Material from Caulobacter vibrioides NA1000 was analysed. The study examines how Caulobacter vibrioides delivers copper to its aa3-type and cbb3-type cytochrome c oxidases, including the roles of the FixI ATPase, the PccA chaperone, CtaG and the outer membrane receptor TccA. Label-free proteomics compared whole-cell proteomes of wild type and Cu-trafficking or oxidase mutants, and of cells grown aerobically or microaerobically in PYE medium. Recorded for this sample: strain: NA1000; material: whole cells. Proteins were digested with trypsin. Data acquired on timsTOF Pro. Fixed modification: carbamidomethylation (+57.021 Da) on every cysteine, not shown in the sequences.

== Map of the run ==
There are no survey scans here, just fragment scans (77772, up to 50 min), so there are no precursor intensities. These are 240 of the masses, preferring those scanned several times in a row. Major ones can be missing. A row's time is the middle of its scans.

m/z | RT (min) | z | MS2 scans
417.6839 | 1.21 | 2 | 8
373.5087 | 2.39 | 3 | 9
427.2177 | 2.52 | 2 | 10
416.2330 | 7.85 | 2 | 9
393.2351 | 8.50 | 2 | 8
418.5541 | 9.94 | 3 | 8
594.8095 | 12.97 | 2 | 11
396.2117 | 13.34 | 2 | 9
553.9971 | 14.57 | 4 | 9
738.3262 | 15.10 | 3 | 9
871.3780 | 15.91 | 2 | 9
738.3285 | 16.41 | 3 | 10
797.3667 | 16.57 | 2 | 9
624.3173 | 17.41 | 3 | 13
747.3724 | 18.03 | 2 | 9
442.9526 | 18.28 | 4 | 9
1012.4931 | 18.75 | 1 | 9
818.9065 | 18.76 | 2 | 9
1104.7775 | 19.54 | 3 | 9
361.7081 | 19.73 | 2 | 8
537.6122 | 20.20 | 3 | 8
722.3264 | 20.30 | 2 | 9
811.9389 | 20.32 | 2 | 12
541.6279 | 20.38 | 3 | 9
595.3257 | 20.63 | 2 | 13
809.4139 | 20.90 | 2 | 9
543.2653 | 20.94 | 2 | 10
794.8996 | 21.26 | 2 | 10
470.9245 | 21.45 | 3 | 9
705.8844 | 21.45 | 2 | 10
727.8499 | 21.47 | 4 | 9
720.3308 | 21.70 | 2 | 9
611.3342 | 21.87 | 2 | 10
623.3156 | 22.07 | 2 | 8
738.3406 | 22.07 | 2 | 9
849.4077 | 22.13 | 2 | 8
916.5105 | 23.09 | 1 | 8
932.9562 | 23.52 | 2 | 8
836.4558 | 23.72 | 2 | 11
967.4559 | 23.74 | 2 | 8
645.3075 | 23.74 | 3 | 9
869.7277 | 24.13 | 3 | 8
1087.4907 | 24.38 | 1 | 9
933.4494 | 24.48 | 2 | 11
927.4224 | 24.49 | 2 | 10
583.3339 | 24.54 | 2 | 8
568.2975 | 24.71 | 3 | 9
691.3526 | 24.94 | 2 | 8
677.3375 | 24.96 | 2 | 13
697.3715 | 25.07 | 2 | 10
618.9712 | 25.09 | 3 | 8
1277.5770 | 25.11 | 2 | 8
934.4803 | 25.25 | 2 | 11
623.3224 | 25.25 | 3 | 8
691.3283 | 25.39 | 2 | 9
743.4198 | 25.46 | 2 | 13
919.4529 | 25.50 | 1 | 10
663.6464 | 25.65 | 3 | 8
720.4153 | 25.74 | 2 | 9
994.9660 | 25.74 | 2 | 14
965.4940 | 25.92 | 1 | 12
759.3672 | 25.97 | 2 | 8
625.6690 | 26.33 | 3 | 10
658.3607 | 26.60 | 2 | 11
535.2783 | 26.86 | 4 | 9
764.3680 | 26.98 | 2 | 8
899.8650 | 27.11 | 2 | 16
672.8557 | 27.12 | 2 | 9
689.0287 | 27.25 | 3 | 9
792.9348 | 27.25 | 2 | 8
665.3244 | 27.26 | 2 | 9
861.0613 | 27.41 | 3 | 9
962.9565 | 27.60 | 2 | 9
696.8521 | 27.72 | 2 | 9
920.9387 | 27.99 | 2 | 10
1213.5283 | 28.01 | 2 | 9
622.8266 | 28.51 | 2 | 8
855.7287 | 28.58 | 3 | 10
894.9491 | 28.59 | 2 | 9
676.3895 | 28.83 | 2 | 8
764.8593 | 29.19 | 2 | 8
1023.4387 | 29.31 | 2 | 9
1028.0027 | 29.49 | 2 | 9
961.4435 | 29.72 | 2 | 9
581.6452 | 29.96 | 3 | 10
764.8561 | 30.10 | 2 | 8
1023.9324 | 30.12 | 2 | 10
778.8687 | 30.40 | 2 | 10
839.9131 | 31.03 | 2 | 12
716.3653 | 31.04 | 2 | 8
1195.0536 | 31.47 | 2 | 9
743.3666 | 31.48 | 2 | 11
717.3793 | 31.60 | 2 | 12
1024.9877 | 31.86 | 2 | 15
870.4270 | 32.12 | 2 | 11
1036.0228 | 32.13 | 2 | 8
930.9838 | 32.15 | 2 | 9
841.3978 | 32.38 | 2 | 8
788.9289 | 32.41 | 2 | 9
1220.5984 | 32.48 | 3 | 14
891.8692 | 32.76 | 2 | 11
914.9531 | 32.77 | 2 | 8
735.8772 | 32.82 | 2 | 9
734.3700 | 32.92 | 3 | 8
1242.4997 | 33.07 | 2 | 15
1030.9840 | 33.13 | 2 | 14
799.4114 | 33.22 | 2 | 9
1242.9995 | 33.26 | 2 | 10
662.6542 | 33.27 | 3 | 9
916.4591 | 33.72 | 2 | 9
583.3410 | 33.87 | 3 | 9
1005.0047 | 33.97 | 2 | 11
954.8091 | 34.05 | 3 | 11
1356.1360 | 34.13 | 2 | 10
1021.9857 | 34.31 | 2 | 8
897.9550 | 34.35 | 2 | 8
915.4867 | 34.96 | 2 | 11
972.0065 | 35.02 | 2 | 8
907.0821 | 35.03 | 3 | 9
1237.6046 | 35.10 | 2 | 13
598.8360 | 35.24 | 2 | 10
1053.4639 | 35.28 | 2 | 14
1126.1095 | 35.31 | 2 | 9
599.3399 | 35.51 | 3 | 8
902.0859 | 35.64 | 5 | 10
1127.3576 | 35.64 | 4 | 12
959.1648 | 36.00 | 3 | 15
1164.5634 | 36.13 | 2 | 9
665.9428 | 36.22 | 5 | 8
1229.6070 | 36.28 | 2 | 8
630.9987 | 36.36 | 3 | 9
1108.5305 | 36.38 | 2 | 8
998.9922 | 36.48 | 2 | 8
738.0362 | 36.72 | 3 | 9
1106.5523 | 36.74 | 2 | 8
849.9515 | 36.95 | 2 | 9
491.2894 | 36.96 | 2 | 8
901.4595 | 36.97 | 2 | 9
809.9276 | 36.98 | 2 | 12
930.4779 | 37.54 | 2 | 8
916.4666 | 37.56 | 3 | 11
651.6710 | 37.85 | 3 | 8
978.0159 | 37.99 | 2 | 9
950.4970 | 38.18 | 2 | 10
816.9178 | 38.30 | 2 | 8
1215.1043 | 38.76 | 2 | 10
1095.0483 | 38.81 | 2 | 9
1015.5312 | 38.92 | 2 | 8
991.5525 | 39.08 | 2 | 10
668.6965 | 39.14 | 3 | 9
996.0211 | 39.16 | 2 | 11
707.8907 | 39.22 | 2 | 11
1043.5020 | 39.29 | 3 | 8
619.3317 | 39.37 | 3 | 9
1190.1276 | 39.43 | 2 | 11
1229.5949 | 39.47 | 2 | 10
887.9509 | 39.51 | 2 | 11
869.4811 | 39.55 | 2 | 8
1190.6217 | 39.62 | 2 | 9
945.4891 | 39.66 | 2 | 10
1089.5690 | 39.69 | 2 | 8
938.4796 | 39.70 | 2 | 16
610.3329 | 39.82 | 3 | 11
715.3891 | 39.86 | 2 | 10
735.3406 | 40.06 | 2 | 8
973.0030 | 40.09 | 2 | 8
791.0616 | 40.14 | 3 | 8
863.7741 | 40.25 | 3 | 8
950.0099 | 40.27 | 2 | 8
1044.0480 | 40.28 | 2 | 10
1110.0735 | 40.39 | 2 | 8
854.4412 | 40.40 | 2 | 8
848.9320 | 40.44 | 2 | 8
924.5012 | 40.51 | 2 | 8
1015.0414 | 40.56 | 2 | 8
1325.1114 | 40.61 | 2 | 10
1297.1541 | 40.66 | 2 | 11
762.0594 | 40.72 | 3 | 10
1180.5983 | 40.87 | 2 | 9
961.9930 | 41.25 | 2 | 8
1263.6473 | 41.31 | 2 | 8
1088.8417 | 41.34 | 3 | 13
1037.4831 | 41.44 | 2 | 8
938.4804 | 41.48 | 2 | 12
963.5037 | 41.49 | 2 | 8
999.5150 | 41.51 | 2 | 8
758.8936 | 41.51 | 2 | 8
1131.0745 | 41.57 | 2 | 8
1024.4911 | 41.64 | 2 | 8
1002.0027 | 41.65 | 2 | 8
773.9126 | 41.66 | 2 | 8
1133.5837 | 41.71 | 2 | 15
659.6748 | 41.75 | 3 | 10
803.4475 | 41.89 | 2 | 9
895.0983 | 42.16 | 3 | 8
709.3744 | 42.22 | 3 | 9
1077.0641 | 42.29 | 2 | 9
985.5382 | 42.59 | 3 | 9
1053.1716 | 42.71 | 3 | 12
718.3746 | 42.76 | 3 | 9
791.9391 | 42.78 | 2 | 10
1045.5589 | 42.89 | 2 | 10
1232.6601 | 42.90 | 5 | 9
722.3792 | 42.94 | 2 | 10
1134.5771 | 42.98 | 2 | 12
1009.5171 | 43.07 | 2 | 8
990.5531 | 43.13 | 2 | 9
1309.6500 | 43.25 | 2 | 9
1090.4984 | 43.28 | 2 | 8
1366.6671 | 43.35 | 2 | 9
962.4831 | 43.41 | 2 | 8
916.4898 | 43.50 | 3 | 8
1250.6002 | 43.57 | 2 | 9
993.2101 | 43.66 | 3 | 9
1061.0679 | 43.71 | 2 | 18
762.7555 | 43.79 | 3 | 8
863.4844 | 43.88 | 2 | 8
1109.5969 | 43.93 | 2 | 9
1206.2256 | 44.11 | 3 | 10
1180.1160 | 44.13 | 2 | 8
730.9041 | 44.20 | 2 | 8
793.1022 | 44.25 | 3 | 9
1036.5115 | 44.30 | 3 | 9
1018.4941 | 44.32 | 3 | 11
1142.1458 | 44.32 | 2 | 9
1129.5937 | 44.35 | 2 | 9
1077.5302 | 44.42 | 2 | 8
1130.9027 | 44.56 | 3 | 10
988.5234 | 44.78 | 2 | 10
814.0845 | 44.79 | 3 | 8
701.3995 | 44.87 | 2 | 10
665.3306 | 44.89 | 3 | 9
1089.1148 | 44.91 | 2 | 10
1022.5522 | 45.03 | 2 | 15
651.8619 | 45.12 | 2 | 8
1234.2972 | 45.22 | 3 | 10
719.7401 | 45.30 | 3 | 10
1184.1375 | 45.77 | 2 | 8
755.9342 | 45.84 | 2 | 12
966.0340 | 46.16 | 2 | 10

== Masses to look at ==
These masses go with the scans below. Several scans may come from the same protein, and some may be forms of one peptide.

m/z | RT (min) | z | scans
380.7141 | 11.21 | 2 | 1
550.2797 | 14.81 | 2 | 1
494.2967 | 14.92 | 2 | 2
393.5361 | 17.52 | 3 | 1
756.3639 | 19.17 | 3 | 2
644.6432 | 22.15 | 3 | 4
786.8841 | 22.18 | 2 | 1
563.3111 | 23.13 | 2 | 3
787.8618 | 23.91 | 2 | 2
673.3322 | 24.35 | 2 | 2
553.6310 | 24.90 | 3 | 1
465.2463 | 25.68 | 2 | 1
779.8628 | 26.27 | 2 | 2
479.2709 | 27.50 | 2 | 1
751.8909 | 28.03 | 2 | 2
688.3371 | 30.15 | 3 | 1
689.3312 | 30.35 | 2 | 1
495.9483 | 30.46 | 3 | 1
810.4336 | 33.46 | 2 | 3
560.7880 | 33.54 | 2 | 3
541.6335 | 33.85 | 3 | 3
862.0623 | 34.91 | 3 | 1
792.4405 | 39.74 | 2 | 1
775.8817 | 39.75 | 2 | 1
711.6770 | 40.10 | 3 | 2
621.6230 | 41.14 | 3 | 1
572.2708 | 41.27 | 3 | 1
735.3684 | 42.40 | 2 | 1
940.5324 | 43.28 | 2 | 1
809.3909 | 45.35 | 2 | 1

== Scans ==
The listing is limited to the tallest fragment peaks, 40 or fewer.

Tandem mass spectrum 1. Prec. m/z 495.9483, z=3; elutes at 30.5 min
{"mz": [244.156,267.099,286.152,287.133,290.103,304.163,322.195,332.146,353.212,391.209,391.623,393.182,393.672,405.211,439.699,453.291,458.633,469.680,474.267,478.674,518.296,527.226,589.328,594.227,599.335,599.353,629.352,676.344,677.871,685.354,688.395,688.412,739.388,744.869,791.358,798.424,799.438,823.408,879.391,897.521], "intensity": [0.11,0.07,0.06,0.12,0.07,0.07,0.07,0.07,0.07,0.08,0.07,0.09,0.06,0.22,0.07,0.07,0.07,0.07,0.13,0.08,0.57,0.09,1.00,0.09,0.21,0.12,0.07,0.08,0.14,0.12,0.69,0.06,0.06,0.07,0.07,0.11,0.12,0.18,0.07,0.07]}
Peptide call: LDKLEAQVALTER
Probability correct: 0.99
From: Methyltransferase (CCNA_01748, A0A0H3C8W5)
Assignments:
m/z 286.152: y2-H2O
m/z 287.133: y2-NH3
m/z 304.163: y2
m/z 391.209: b7-NH3^2
m/z 405.211: y3
m/z 518.296: y4
m/z 589.328: y5
m/z 599.335: b5
m/z 629.352: y11^2
m/z 677.871: y12-H2O^2
m/z 688.395: y6
m/z 798.424: b7
m/z 799.438: y7-NH3
m/z 897.521: b8

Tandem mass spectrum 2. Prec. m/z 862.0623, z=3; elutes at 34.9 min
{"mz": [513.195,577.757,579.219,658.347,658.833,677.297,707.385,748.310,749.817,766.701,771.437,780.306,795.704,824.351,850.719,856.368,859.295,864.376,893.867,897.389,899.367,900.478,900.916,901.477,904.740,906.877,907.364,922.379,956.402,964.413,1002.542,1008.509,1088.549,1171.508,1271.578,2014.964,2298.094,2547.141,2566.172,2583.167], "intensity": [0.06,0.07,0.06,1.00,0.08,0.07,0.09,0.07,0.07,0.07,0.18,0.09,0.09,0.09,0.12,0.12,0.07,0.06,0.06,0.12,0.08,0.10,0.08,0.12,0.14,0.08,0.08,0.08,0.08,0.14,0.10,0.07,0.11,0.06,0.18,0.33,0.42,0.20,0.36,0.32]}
Peptide call: no confident match

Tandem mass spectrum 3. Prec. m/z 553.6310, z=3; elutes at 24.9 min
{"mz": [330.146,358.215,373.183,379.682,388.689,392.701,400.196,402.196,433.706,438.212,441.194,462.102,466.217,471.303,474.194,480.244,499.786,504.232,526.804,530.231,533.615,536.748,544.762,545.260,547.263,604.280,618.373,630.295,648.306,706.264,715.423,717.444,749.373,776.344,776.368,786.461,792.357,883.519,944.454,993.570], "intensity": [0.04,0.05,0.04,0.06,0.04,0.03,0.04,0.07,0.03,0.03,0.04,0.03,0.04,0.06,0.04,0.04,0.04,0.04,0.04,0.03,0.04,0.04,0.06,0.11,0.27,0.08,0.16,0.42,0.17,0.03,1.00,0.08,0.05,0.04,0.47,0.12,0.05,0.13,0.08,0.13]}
Peptide call: RQDFTQPAPFAKPR
Probability correct: 0.99
From: DUF1353 domain-containing protein (CCNA_00218, A0A0H3C324)
Assignments:
m/z 358.215: y6^2
m/z 379.682: b6-H2O^2
m/z 388.689: b6^2
m/z 400.196: b3
m/z 471.303: y4
m/z 530.231: b4-NH3
m/z 547.263: b4
m/z 618.373: y5
m/z 630.295: b5-H2O
m/z 648.306: b5
m/z 715.423: y6
m/z 776.368: b6
m/z 786.461: y7
m/z 883.519: y8
m/z 944.454: b8

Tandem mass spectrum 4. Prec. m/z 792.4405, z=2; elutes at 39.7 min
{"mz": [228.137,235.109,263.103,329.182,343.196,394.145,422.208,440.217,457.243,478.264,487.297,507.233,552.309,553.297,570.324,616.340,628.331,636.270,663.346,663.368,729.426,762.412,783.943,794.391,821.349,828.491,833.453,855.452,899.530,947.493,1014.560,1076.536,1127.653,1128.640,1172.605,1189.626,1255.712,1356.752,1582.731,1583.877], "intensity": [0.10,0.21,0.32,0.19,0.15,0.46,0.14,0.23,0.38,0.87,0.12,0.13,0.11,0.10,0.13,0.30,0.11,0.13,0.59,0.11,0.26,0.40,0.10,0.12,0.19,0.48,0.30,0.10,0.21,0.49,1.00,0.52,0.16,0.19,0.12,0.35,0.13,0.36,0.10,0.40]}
Peptide call: NLTGAIN(deam)AVIEAAGLR
Probability correct: 0.99
From: Nucleoside diphosphate kinase (ndk, B8GW43)
Assignments:
m/z 228.137: b2
m/z 329.182: b3
m/z 343.196: LTGA internal
m/z 440.217: b5-NH3
m/z 457.243: b5
m/z 487.297: y5
m/z 552.309: b6-H2O
m/z 553.297: b6-NH3
m/z 570.324: b6
m/z 616.340: y6
m/z 729.426: y7
m/z 783.943: parent-NH3^2
m/z 828.491: y8
m/z 855.452: b9
m/z 899.530: y9
m/z 1014.560: y10
m/z 1127.653: y11
m/z 1255.712: y13
m/z 1356.752: y14
m/z 1583.877: parent

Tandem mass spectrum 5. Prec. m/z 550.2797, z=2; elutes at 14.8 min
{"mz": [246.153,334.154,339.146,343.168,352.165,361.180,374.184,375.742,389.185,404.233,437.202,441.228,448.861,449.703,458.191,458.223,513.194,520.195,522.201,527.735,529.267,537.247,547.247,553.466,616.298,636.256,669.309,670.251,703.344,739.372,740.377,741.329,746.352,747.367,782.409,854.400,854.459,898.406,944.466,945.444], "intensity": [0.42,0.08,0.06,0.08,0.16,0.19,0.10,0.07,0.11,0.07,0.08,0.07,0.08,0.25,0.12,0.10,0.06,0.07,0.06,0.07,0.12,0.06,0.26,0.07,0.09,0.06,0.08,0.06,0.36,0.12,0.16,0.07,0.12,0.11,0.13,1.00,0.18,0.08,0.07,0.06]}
Peptide call: ALPDRADDAR
Probability correct: 0.99
From: N-acyl-D-glucosamine 2-epimerase (CCNA_03732, A0A0H3CCZ1)
Assignments:
m/z 246.153: y2
m/z 343.168: y3-H2O
m/z 361.180: y3
m/z 449.703: y8-NH3^2
m/z 458.191: y4-H2O
m/z 458.223: y8^2
m/z 547.247: y5
m/z 703.344: y6
m/z 739.372: b7
m/z 854.400: b8
m/z 898.406: y8-NH3

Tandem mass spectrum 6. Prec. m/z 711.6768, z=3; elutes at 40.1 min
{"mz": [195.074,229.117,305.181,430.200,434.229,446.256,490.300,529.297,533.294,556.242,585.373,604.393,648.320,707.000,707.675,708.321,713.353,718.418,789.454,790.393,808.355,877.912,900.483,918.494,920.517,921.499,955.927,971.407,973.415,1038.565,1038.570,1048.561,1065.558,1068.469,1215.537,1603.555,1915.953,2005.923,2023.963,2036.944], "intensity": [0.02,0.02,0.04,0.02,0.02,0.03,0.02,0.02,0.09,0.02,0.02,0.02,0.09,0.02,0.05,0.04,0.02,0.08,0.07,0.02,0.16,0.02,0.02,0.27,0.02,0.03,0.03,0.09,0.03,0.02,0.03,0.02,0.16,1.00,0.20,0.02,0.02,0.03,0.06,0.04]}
Peptide call: KLFTLDAEFPYCDVETGK
Probability correct: 0.99
From: DUF1353 domain-containing protein (CCNA_00218, A0A0H3C324)
Assignments:
m/z 229.117: LD internal
m/z 305.181: y3
m/z 434.229: y4
m/z 490.300: b4
m/z 533.294: y5
m/z 585.373: b5-H2O
m/z 648.320: y6
m/z 708.321: y12^2
m/z 718.418: b6
m/z 789.454: b7
m/z 808.355: y7
m/z 900.483: b8-H2O
m/z 918.494: b8
m/z 971.407: y8
m/z 1065.558: b9
m/z 1068.469: y9
m/z 1215.537: y10

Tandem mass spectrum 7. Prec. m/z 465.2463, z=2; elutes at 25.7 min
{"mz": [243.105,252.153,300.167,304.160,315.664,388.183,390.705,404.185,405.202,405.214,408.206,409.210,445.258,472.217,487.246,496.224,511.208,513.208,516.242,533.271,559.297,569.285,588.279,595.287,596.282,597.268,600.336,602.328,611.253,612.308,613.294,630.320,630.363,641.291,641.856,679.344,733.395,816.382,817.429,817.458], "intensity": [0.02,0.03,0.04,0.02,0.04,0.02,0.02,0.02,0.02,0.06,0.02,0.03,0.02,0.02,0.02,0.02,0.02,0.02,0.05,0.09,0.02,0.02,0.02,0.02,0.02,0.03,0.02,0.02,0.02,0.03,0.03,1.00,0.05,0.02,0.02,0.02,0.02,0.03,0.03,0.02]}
Peptide call: LWPQTER
Probability correct: 0.99
From: N-acyl-D-glucosamine 2-epimerase (CCNA_03732, A0A0H3CCZ1)
Assignments:
m/z 300.167: b2
m/z 304.160: y2
m/z 315.664: y5^2
m/z 388.183: y3-NH3
m/z 405.214: y3
m/z 516.242: y4-NH3
m/z 533.271: y4
m/z 612.308: y5-H2O
m/z 613.294: y5-NH3
m/z 630.320: y5

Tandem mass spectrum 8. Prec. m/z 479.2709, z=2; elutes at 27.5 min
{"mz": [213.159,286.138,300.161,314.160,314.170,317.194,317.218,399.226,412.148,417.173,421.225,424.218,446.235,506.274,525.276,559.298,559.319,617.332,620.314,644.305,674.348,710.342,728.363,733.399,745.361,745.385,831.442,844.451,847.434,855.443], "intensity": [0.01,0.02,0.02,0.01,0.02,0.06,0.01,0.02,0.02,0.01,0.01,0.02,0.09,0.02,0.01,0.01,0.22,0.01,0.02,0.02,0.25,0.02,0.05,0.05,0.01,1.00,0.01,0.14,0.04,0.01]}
Peptide call: LVADLEAAR
Probability correct: 0.99
From: Uncharacterized protein (CCNA_03357, A0A0H3CD23)
Assignments:
m/z 213.159: b2
m/z 286.138: VAD internal
m/z 314.170: LEA internal
m/z 317.194: y3
m/z 399.226: b4
m/z 446.235: y4
m/z 559.319: y5
m/z 674.348: y6
m/z 728.363: y7-NH3
m/z 745.385: y7
m/z 844.451: y8

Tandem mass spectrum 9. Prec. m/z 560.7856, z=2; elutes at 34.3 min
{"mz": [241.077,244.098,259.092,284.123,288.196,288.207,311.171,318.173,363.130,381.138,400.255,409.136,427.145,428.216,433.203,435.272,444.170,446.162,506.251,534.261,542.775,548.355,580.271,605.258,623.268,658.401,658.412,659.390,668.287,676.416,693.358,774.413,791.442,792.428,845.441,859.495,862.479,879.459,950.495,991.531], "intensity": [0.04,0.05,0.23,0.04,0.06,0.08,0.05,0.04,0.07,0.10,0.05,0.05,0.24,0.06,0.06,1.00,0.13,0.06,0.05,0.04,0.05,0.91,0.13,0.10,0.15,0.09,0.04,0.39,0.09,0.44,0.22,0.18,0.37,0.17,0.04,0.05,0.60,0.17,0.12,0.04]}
Peptide call: EEADQIFLR
Probability correct: 0.99
From: DUF1353 domain-containing protein (CCNA_00218, A0A0H3C324)
Assignments:
m/z 259.092: b2
m/z 288.207: y2
m/z 427.145: b4-H2O
m/z 428.216: ADQI internal
m/z 435.272: y3
m/z 444.170: EADQ internal
m/z 548.355: y4
m/z 659.390: y5-NH3
m/z 668.287: b6-H2O
m/z 676.416: y5
m/z 774.413: y6-NH3
m/z 791.442: y6
m/z 862.479: y7
m/z 991.531: y8

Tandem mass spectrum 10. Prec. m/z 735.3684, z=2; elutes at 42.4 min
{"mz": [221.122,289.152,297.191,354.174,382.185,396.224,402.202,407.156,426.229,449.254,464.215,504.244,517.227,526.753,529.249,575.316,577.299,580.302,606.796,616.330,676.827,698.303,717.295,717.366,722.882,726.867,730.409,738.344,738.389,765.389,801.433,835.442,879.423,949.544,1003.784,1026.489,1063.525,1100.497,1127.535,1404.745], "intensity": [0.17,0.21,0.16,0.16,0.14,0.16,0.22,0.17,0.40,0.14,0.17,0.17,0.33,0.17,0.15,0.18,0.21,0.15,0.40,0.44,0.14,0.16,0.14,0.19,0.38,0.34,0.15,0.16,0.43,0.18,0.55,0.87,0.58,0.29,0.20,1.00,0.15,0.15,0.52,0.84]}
Peptide call: VATATFDFLDVDR
Probability correct: 0.90
From: TonB-dependent receptor (CCNA_00185, A0A0H3C662)
Assignments:
m/z 426.229: b5-H2O
m/z 504.244: y4
m/z 676.827: y12-H2O^2
m/z 726.867: parent-NH3^2
m/z 879.423: y7
m/z 1026.489: y8
m/z 1063.525: b10-H2O
m/z 1127.535: y9

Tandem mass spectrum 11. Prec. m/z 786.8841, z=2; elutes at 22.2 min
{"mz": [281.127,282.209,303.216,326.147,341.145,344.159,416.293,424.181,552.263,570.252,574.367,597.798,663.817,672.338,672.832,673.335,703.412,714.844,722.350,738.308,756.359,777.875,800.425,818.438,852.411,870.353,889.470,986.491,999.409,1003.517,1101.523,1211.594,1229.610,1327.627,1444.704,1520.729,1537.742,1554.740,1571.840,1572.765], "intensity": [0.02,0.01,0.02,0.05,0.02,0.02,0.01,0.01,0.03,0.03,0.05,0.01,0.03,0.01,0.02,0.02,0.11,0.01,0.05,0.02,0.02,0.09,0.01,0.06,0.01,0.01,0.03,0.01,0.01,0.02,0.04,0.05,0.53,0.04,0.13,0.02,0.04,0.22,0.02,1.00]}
Peptide call: GATNPENADEGTIRK
Probability correct: 0.99
From: Nucleoside diphosphate kinase (ndk, B8GW43)
Assignments:
m/z 303.216: y2
m/z 326.147: b4-H2O
m/z 341.145: NPE internal
m/z 344.159: b4
m/z 416.293: y3
m/z 424.181: b5-NH3
m/z 570.252: b6
m/z 574.367: y5
m/z 663.817: y12-NH3^2
m/z 672.338: y12^2
m/z 703.412: y6
m/z 738.308: b8-NH3
m/z 777.875: parent-H2O^2
m/z 800.425: y7-H2O
m/z 818.438: y7
m/z 870.353: b9
m/z 889.470: y8
m/z 986.491: y9-NH3
m/z 999.409: b10
m/z 1003.517: y9
m/z 1211.594: y11-H2O
m/z 1229.610: y11
m/z 1444.704: y13
m/z 1572.765: parent

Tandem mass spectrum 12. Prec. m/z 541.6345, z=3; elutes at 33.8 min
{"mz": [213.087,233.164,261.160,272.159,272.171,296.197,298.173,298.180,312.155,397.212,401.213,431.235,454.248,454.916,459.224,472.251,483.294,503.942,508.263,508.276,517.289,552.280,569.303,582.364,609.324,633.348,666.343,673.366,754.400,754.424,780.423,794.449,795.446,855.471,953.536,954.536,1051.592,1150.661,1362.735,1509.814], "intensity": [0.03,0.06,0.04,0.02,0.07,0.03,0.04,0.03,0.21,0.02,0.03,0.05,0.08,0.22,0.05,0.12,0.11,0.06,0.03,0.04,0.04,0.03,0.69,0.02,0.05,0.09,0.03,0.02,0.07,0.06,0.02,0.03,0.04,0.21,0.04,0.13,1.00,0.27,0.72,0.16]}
Peptide call: unknown

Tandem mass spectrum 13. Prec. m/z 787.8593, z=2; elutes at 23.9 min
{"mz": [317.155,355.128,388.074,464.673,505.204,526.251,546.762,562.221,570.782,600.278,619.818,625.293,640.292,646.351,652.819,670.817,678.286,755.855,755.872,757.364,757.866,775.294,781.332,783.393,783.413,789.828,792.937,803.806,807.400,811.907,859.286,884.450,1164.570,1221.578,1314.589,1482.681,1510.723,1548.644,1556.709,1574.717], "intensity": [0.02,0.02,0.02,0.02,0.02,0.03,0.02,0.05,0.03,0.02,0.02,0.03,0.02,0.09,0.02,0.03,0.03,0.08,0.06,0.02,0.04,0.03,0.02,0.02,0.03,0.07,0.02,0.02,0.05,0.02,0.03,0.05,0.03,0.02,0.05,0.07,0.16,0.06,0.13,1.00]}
Peptide call: M(ox)IDDAETHGVDLSR
Probability correct: 0.90
From: N-acyl-D-glucosamine 2-epimerase (CCNA_03732, A0A0H3CCZ1)
Assignments:
m/z 562.221: b5
m/z 600.278: y11^2
m/z 646.351: y6
m/z 755.855: parent-CH4SO^2
m/z 783.413: y7
m/z 884.450: y8
m/z 1314.589: y12
m/z 1574.717: parent

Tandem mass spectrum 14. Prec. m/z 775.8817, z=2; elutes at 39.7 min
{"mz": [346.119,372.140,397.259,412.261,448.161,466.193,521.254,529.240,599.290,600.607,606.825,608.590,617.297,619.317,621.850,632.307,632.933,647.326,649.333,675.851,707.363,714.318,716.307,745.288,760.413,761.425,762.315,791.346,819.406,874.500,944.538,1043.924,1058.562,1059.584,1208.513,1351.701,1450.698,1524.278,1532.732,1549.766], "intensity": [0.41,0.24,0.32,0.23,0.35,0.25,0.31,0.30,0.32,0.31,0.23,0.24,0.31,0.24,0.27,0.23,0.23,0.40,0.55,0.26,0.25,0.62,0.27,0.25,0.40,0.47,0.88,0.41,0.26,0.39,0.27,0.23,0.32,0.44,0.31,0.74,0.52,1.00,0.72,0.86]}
Peptide call: CQGFNALIQTGWR
Probability correct: 0.90
From: DUF1353 domain-containing protein (CCNA_00218, A0A0H3C324)
Assignments:
m/z 346.119: b3
m/z 647.326: y5
m/z 760.413: y6
m/z 791.346: b7
m/z 944.538: y8
m/z 1058.562: y9

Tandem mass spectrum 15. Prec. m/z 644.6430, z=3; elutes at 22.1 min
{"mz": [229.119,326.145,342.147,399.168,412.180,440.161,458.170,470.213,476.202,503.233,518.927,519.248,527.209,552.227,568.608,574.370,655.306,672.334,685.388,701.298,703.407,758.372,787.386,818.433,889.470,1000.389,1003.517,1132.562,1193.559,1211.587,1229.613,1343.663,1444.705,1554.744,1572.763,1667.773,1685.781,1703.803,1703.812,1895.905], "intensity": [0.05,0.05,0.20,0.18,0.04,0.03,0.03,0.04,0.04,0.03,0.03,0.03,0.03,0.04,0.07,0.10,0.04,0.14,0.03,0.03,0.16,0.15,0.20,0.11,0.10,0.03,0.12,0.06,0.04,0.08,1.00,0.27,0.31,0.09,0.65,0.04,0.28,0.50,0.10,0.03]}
Compared with scan 11, this peptide measures about 359.15 Da heavier. Shared peaks include that scan's y5, y6, y7, y8, y9, y11, y12^2 and y13.
Peptide call: EVMGATNPENADEGTIRK
Probability correct: 0.99
From: Nucleoside diphosphate kinase (ndk, B8GW43)
Assignments:
m/z 229.119: b2
m/z 342.147: b3-H2O
m/z 399.168: b4-H2O
m/z 412.180: PENA internal
m/z 470.213: b5-H2O
m/z 527.209: PENAD internal
m/z 568.608: y16^3
m/z 574.370: y5
m/z 672.334: y12^2
m/z 685.388: y6-H2O
m/z 703.407: y6
m/z 758.372: y14^2
m/z 818.433: y7
m/z 889.470: y8
m/z 1003.517: y9
m/z 1132.562: y10
m/z 1211.587: y11-H2O
m/z 1229.613: y11
m/z 1343.663: y12
m/z 1444.705: y13
m/z 1554.744: y15-H2O
m/z 1572.763: y15
m/z 1685.781: y16-H2O
m/z 1703.803: y16

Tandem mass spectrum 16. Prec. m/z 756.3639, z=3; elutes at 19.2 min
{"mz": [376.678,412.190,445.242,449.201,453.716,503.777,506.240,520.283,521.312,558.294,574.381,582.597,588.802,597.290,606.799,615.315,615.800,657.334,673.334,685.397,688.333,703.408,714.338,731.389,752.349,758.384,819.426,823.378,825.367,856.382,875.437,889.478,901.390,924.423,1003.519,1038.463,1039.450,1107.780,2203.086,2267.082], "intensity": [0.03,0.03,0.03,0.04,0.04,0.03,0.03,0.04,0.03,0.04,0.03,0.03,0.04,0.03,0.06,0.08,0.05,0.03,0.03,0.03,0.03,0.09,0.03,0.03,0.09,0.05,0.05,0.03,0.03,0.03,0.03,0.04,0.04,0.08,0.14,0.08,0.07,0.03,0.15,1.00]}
Against scan 15, this peptide measures about 335.16 Da heavier. Recurring here: scan 15's y6, y8, y9 and y14^2.
Peptide call: YREVM(ox)GATNPENADEGTIRK
Probability correct: 0.90
From: Nucleoside diphosphate kinase (ndk, B8GW43)
Assignments:
m/z 376.678: b6^2
m/z 412.190: b7^2
m/z 445.242: y8^2
m/z 453.716: b8-H2O^2
m/z 606.799: y11-NH3^2
m/z 615.315: y11^2
m/z 685.397: y6-H2O
m/z 703.408: y6
m/z 714.338: y13-NH3^2
m/z 752.349: b6
m/z 758.384: y14^2
m/z 823.378: b7
m/z 889.478: y8
m/z 924.423: b8
m/z 1003.519: y9
m/z 1038.463: b9
m/z 2267.082: parent

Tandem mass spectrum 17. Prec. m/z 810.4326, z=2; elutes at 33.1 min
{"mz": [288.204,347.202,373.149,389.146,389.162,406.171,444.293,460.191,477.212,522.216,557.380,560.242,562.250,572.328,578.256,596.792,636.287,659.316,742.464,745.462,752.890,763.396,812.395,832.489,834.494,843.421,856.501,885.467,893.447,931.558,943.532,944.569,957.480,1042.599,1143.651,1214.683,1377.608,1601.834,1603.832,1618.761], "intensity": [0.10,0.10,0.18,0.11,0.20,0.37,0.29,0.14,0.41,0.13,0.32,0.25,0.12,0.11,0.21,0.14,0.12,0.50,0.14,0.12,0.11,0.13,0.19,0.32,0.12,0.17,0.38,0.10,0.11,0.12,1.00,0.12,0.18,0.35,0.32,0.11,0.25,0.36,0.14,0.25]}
Peptide call: NYQATVSNGQLGVLR
Probability correct: 0.99
From: TonB-dependent receptor (CCNA_00185, A0A0H3C662)
Assignments:
m/z 288.204: y2
m/z 389.146: b3-NH3
m/z 406.171: b3
m/z 444.293: y4
m/z 460.191: b4-NH3
m/z 477.212: b4
m/z 557.380: y5
m/z 560.242: b5-H2O
m/z 572.328: y11^2
m/z 578.256: b5
m/z 659.316: b6-H2O
m/z 742.464: y7
m/z 856.501: y8
m/z 943.532: y9
m/z 1042.599: y10
m/z 1143.651: y11
m/z 1214.683: y12

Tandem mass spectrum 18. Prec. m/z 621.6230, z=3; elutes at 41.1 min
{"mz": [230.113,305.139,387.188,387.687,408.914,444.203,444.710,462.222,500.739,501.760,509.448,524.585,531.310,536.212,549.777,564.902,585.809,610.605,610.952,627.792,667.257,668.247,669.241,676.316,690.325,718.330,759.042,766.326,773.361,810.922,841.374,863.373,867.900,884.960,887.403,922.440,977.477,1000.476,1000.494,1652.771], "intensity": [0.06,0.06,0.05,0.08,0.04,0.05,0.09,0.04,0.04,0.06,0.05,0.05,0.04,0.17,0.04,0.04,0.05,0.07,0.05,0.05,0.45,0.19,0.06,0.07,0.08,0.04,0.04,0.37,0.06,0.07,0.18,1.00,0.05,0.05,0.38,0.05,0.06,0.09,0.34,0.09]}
Peptide call: NPVYHFEIPVMDMDR
Probability correct: 0.90
From: Glyoxalase family protein (CCNA_01911, A0A0H3CAM2)
Assignments:
m/z 444.203: b7^2
m/z 500.739: b8^2
m/z 536.212: y4
m/z 667.257: y5
m/z 766.326: y6
m/z 773.361: PVYHFE internal
m/z 863.373: y7
m/z 887.403: b7
m/z 1000.494: b8

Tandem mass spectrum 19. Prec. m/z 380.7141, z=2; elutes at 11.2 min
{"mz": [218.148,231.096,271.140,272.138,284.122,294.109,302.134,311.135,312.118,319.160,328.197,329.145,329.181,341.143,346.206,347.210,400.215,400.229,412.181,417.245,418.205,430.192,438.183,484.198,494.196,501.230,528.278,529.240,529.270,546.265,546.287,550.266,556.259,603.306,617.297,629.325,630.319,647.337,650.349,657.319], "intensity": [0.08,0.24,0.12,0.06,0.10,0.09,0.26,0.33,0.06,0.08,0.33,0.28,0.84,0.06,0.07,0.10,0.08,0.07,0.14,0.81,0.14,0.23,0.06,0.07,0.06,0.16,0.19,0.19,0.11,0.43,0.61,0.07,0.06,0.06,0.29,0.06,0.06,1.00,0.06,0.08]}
Peptide call: LTEAQAK
Probability correct: 0.99
From: Nucleoside diphosphate kinase (ndk, B8GW43)
Assignments:
m/z 218.148: y2
m/z 231.096: TE internal
m/z 271.140: AQA internal
m/z 284.122: TEA-H2O internal
m/z 302.134: TEA internal
m/z 311.135: EAQ-H2O internal
m/z 328.197: y3-H2O
m/z 329.145: EAQ internal
m/z 329.181: y3-NH3
m/z 346.206: y3
m/z 400.215: y4-NH3
m/z 417.245: y4
m/z 430.192: TEAQ internal
m/z 528.278: y5-H2O
m/z 529.270: y5-NH3
m/z 546.287: y5
m/z 629.325: y6-H2O
m/z 630.319: y6-NH3
m/z 647.337: y6

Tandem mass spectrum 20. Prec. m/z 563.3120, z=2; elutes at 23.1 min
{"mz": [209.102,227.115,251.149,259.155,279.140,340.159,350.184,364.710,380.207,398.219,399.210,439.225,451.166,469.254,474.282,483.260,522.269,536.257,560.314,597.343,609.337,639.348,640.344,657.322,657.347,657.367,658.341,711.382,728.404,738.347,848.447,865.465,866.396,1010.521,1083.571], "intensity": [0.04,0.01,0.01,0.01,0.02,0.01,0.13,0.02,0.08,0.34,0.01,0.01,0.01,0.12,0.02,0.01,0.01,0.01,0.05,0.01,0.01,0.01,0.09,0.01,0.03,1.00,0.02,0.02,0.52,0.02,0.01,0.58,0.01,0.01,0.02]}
Peptide call: FIHAPSGQIR
Probability correct: 0.90
From: N-acyl-D-glucosamine 2-epimerase (CCNA_03732, A0A0H3CCZ1)
Assignments:
m/z 209.102: HA internal
m/z 251.149: IH internal
m/z 364.710: y7^2
m/z 380.207: b3-H2O
m/z 398.219: b3
m/z 469.254: b4
m/z 560.314: y5
m/z 639.348: y6-H2O
m/z 640.344: y6-NH3
m/z 657.367: y6
m/z 711.382: y7-NH3
m/z 728.404: y7
m/z 865.465: y8

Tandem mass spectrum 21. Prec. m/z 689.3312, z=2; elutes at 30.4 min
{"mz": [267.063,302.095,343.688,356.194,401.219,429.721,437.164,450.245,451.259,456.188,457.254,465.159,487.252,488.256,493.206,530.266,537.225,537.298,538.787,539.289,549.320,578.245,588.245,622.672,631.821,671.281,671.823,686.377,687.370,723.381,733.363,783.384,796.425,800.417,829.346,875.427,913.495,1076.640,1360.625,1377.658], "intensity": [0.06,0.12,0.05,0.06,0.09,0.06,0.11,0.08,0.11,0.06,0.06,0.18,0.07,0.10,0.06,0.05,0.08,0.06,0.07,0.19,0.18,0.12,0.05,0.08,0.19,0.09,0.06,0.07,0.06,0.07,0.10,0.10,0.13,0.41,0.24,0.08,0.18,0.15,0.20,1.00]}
Peptide call: DGEYINHVFQR
Probability correct: 0.99
From: Methyltransferase (CCNA_01748, A0A0H3C8W5)
Assignments:
m/z 302.095: b3
m/z 343.688: y5^2
m/z 437.164: a4
m/z 450.245: y3
m/z 457.254: y7^2
m/z 465.159: b4
m/z 530.266: y8-NH3^2
m/z 538.787: y8^2
m/z 549.320: y4
m/z 578.245: b5
m/z 631.821: y10^2
m/z 686.377: y5
m/z 783.384: y6-NH3
m/z 800.417: y6
m/z 829.346: b7
m/z 913.495: y7
m/z 1377.658: parent

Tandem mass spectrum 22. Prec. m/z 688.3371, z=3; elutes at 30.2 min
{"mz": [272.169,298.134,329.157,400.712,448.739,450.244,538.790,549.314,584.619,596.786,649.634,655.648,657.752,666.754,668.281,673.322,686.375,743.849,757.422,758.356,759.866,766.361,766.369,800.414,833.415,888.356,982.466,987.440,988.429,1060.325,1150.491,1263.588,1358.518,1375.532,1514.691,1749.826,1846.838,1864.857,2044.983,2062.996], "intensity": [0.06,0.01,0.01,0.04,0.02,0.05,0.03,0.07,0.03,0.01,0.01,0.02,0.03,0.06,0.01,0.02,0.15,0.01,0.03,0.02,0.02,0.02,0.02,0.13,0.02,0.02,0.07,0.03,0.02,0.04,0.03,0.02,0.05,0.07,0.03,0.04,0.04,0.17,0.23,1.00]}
Compared with scan 21, the neutral mass is about 685.34 Da heavier. Shared peaks include scan 21's y3, y4, y5, y6 and y8^2. Shifted by that mass: scan 21's b3 to 987.440 (b9 here), b4 to 1150.491 (b10 here), b5 to 1263.588 (b11 here), b7 to 1514.691 (b13 here).
Peptide call: VVDSERDGEYINHVFQR
Probability correct: 0.99
From: Methyltransferase (CCNA_01748, A0A0H3C8W5)
Assignments:
m/z 329.157: RDG internal
m/z 400.712: y6^2
m/z 448.739: y7-NH3^2
m/z 450.244: y3
m/z 538.790: y8^2
m/z 549.314: y4
m/z 686.375: y5
m/z 800.414: y6
m/z 982.466: y16^2
m/z 987.440: b9
m/z 1150.491: b10
m/z 1263.588: b11
m/z 1514.691: b13
m/z 1749.826: y14
m/z 1846.838: y15-H2O
m/z 1864.857: y15
m/z 2062.996: parent

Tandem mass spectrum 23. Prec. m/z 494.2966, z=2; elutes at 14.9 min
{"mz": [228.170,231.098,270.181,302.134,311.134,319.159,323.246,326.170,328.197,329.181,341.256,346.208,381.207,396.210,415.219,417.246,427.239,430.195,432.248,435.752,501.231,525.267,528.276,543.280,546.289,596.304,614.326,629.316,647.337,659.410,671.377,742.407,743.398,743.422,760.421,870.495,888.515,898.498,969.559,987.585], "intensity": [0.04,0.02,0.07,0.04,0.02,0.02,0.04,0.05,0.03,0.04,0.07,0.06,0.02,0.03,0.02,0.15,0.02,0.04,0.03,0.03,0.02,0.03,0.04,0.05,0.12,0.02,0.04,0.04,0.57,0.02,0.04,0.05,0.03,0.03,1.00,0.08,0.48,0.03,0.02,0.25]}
Against scan 19, the neutral mass is about 227.17 Da heavier. Recurring here: that scan's y3, y4, y5 and y6.
Peptide call: VKLTEAQAK
Probability correct: 0.99
From: Nucleoside diphosphate kinase (ndk, B8GW43)
Assignments:
m/z 228.170: b2
m/z 231.098: TE internal
m/z 302.134: TEA internal
m/z 323.246: b3-H2O
m/z 328.197: y3-H2O
m/z 329.181: y3-NH3
m/z 341.256: b3
m/z 346.208: y3
m/z 415.219: LTEA internal
m/z 417.246: y4
m/z 430.195: TEAQ internal
m/z 435.752: y8-H2O^2
m/z 528.276: y5-H2O
m/z 546.289: y5
m/z 647.337: y6
m/z 742.407: y7-H2O
m/z 743.398: y7-NH3
m/z 760.421: y7
m/z 888.515: y8
m/z 987.585: parent

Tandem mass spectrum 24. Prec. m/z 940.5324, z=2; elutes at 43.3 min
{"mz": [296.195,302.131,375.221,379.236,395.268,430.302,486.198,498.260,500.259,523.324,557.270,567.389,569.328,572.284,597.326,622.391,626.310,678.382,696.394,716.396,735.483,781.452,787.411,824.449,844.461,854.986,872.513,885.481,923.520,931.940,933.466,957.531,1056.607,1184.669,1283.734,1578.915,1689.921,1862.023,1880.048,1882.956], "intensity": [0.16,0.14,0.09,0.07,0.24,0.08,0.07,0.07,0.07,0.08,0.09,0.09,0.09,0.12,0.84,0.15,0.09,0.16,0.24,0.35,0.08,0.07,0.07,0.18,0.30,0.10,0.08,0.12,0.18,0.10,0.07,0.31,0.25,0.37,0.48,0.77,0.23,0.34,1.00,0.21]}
Peptide call: TAEPVVVQVLQGDNAVLK
Probability correct: 0.99
From: Nucleoside diphosphate kinase (ndk, B8GW43)
Assignments:
m/z 296.195: PVV internal
m/z 302.131: b3
m/z 395.268: PVVV internal
m/z 430.302: y4
m/z 498.260: b5
m/z 523.324: PVVVQ internal
m/z 569.328: a6
m/z 597.326: b6
m/z 622.391: PVVVQV internal
m/z 678.382: b7-H2O
m/z 696.394: b7
m/z 716.396: y7
m/z 781.452: y15-NH3^2
m/z 824.449: b8
m/z 844.461: y8
m/z 923.520: b9
m/z 957.531: y9
m/z 1056.607: y10
m/z 1184.669: y11
m/z 1283.734: y12
m/z 1578.915: y15
m/z 1880.048: parent

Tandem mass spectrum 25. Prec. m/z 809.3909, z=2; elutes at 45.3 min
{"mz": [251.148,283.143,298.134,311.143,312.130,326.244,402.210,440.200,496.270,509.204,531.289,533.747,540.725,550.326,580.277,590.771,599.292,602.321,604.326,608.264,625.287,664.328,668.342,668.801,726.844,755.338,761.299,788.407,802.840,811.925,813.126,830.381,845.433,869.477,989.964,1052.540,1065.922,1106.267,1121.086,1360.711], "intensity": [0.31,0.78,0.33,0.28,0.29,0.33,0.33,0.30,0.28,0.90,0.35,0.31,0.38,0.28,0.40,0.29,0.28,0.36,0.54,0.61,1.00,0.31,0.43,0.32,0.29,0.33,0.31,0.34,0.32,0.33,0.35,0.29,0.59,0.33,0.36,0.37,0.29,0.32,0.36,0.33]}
Peptide call: FYESVFGWALDQR
Probability correct: 0.90
From: Glyoxalase family protein (CCNA_01911, A0A0H3CAM2)
Assignments:
m/z 283.143: a2
m/z 311.143: b2
m/z 509.204: b4-H2O
m/z 531.289: y4
m/z 602.321: y5
m/z 608.264: b5-H2O
m/z 726.844: y12-H2O^2
m/z 755.338: b6-H2O
m/z 788.407: y6
m/z 830.381: b7
m/z 845.433: y7

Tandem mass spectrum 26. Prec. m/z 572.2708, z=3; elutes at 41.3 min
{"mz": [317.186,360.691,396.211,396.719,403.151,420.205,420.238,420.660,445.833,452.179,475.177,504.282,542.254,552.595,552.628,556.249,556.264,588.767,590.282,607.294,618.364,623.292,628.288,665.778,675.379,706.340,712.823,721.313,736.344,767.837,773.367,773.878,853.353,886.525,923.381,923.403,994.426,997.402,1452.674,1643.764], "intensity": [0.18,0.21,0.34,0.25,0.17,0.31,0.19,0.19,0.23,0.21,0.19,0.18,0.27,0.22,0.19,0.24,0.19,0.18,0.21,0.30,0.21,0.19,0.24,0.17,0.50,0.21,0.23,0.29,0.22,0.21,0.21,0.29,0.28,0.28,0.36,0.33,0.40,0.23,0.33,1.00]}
Peptide call: no confident match
Part of the spectrum fits: APGFPHLAAMDWMNR/3 at m/z 571.94, with y3 420.205, b6 607.294, y5 721.313, y7 923.381, y8 994.426

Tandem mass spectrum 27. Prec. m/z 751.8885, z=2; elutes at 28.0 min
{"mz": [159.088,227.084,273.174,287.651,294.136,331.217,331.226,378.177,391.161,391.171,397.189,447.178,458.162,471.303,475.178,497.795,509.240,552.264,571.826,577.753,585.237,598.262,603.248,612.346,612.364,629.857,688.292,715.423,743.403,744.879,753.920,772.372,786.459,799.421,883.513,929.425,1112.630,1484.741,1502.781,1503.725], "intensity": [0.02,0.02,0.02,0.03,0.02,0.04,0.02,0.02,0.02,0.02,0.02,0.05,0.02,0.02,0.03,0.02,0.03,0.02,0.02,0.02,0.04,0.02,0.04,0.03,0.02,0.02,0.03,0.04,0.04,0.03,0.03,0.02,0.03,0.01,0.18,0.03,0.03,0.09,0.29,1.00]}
Against scan 3, the neutral mass is about 156.11 Da lighter. The peaks in common include that scan's y4, y6, y7 and y8. Shifted by that mass: that scan's b4 to 391.161 (b3 here).
Peptide call: QDFTQPAPFAKPR
Probability correct: 0.90
From: DUF1353 domain-containing protein (CCNA_00218, A0A0H3C324)
Assignments:
m/z 391.161: b3
m/z 471.303: y4
m/z 475.178: b4-NH3
m/z 715.423: y6
m/z 786.459: y7
m/z 883.513: y8
m/z 1502.781: parent

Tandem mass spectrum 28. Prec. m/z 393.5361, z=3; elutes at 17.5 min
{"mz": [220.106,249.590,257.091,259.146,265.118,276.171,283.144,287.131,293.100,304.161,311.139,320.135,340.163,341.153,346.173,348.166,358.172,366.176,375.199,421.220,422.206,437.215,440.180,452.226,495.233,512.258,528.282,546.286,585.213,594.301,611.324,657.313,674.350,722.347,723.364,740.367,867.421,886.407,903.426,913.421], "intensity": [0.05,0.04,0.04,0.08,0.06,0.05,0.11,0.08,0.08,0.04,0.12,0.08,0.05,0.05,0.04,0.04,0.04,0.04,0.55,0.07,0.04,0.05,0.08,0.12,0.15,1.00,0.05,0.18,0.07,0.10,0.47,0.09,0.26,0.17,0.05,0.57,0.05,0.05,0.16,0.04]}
Peptide call: KFYEVHAER
Probability correct: 0.99
From: Nucleoside diphosphate kinase (ndk, B8GW43)
Assignments:
m/z 259.146: b2-NH3
m/z 276.171: b2
m/z 283.144: FY-CO internal
m/z 304.161: y2
m/z 311.139: FY internal
m/z 348.166: EVH-H2O internal
m/z 358.172: y3-NH3
m/z 366.176: EVH internal
m/z 375.199: y3
m/z 421.220: b3-H2O
m/z 422.206: b3-NH3
m/z 437.215: EVHA internal
m/z 440.180: FYE internal
m/z 495.233: y4-NH3
m/z 512.258: y4
m/z 594.301: y5-NH3
m/z 611.324: y5
m/z 740.367: y6
m/z 886.407: y7-NH3
m/z 903.426: y7

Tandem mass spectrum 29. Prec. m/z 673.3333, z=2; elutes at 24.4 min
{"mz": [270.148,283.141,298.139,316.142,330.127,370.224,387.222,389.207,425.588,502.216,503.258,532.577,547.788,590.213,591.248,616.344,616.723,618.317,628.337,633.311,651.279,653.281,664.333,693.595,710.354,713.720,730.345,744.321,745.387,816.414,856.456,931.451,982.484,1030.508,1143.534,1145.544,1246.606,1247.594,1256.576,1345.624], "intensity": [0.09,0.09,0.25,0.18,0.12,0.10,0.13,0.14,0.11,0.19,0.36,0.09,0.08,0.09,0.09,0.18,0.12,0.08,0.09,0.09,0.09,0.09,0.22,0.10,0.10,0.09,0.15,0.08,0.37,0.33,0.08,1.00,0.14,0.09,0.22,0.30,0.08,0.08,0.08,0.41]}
Peptide call: VTDVDAELNAGNK
Probability correct: 0.99
From: TonB-dependent receptor (CCNA_00185, A0A0H3C662)
Assignments:
m/z 298.139: b3-H2O
m/z 389.207: y4
m/z 503.258: y5
m/z 616.344: y6
m/z 664.333: parent-H2O^2
m/z 745.387: y7
m/z 816.414: y8
m/z 931.451: y9
m/z 1030.508: y10
m/z 1145.544: y11
m/z 1246.606: y12

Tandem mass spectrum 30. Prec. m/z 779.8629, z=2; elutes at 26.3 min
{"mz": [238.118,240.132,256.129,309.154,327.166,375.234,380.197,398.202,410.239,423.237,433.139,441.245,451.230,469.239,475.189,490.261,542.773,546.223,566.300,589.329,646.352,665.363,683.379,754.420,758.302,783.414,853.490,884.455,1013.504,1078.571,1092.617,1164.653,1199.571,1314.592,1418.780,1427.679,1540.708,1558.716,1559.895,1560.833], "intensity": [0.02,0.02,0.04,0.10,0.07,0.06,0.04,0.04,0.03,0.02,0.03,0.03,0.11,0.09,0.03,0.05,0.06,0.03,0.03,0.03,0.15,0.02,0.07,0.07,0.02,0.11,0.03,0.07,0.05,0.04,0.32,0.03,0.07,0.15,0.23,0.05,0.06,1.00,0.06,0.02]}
Against scan 13, the neutral mass is about 15.99 Da lighter. The peaks in common include that scan's y6, y7, y8 and y12. Moved by the same mass: scan 13's b5 to 546.223.
Peptide call: MIDDAETHGVDLSR
Probability correct: 0.99
From: N-acyl-D-glucosamine 2-epimerase (CCNA_03732, A0A0H3CCZ1)
Assignments:
m/z 375.234: y3
m/z 475.189: b4
m/z 490.261: y4
m/z 542.773: y10^2
m/z 546.223: b5
m/z 589.329: y5
m/z 646.352: y6
m/z 758.302: b7-H2O
m/z 783.414: y7
m/z 884.455: y8
m/z 1013.504: y9
m/z 1199.571: y11
m/z 1314.592: y12
m/z 1427.679: y13
m/z 1558.716: parent

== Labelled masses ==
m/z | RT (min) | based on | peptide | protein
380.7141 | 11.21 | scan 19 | LTEAQAK | ndk
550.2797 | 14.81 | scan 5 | ALPDRADDAR | N-acyl-D-glucosamine 2-epimerase (A0A0H3CCZ1)
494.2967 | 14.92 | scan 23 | VKLTEAQAK | ndk
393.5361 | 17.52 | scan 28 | KFYEVHAER | ndk
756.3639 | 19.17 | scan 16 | YREVM(ox)GATNPENADEGTIRK | ndk
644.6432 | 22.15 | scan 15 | EVMGATNPENADEGTIRK | ndk
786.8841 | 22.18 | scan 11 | GATNPENADEGTIRK | ndk
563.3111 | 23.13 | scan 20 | FIHAPSGQIR | N-acyl-D-glucosamine 2-epimerase (A0A0H3CCZ1)
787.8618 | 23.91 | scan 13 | M(ox)IDDAETHGVDLSR | N-acyl-D-glucosamine 2-epimerase (A0A0H3CCZ1)
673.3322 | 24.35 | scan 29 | VTDVDAELNAGNK | TonB-dependent receptor (A0A0H3C662)
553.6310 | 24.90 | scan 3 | RQDFTQPAPFAKPR | DUF1353 domain-containing protein (A0A0H3C324)
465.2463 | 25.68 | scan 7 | LWPQTER | N-acyl-D-glucosamine 2-epimerase (A0A0H3CCZ1)
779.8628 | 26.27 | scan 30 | MIDDAETHGVDLSR | N-acyl-D-glucosamine 2-epimerase (A0A0H3CCZ1)
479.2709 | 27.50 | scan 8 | LVADLEAAR | Uncharacterized protein (A0A0H3CD23)
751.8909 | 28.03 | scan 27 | QDFTQPAPFAKPR | DUF1353 domain-containing protein (A0A0H3C324)
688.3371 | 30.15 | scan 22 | VVDSERDGEYINHVFQR | Methyltransferase (A0A0H3C8W5)
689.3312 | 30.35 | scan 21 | DGEYINHVFQR | Methyltransferase (A0A0H3C8W5)
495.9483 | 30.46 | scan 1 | LDKLEAQVALTER | Methyltransferase (A0A0H3C8W5)
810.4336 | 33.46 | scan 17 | NYQATVSNGQLGVLR | TonB-dependent receptor (A0A0H3C662)
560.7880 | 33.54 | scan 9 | EEADQIFLR | DUF1353 domain-containing protein (A0A0H3C324)
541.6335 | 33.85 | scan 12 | unlabelled | -
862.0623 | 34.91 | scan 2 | unlabelled | -
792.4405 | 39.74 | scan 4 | NLTGAIN(deam)AVIEAAGLR | ndk
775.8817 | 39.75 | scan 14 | CQGFNALIQTGWR | DUF1353 domain-containing protein (A0A0H3C324)
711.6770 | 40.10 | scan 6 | KLFTLDAEFPYCDVETGK | DUF1353 domain-containing protein (A0A0H3C324)
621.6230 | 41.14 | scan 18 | NPVYHFEIPVMDMDR | Glyoxalase family protein (A0A0H3CAM2)
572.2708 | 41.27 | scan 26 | unlabelled | -
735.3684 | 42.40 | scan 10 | VATATFDFLDVDR | TonB-dependent receptor (A0A0H3C662)
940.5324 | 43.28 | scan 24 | TAEPVVVQVLQGDNAVLK | ndk
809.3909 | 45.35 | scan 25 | FYESVFGWALDQR | Glyoxalase family protein (A0A0H3CAM2)

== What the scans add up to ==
- Scans 1, 21 and 22: 3 peptides of Methyltransferase (CCNA_01748, A0A0H3C8W5). These scans cover residues 51-63 and 292-308 of its 309 residues.
- Scans 3, 6, 9, 14 and 27: 5 peptides of DUF1353 domain-containing protein (CCNA_00218, A0A0H3C324). These scans cover residues 62-79, 128-136, 176-189 and 199-211 of its 248 residues.
- Scans 4, 11, 15, 16, 19, 23, 24 and 28: 8 peptides of Nucleoside diphosphate kinase (ndk, B8GW43). These scans cover residues 17-32, 39-56 and 67-104 of its 139 residues.
- Scans 5, 7, 13, 20 and 30: 4 peptides of N-acyl-D-glucosamine 2-epimerase (CCNA_03732, A0A0H3CCZ1). These scans cover residues 133-142, 212-221, 270-283 and 303-309 of its 386 residues.
- Scans 10, 17 and 29: 3 peptides of TonB-dependent receptor (CCNA_00185, A0A0H3C662). These scans cover residues 164-176, 334-346 and 628-642 of its 841 residues.
- Scans 18 and 25: 2 peptides of Glyoxalase family protein (CCNA_01911, A0A0H3CAM2). These scans cover residues 3-17 and 21-33 of its 123 residues.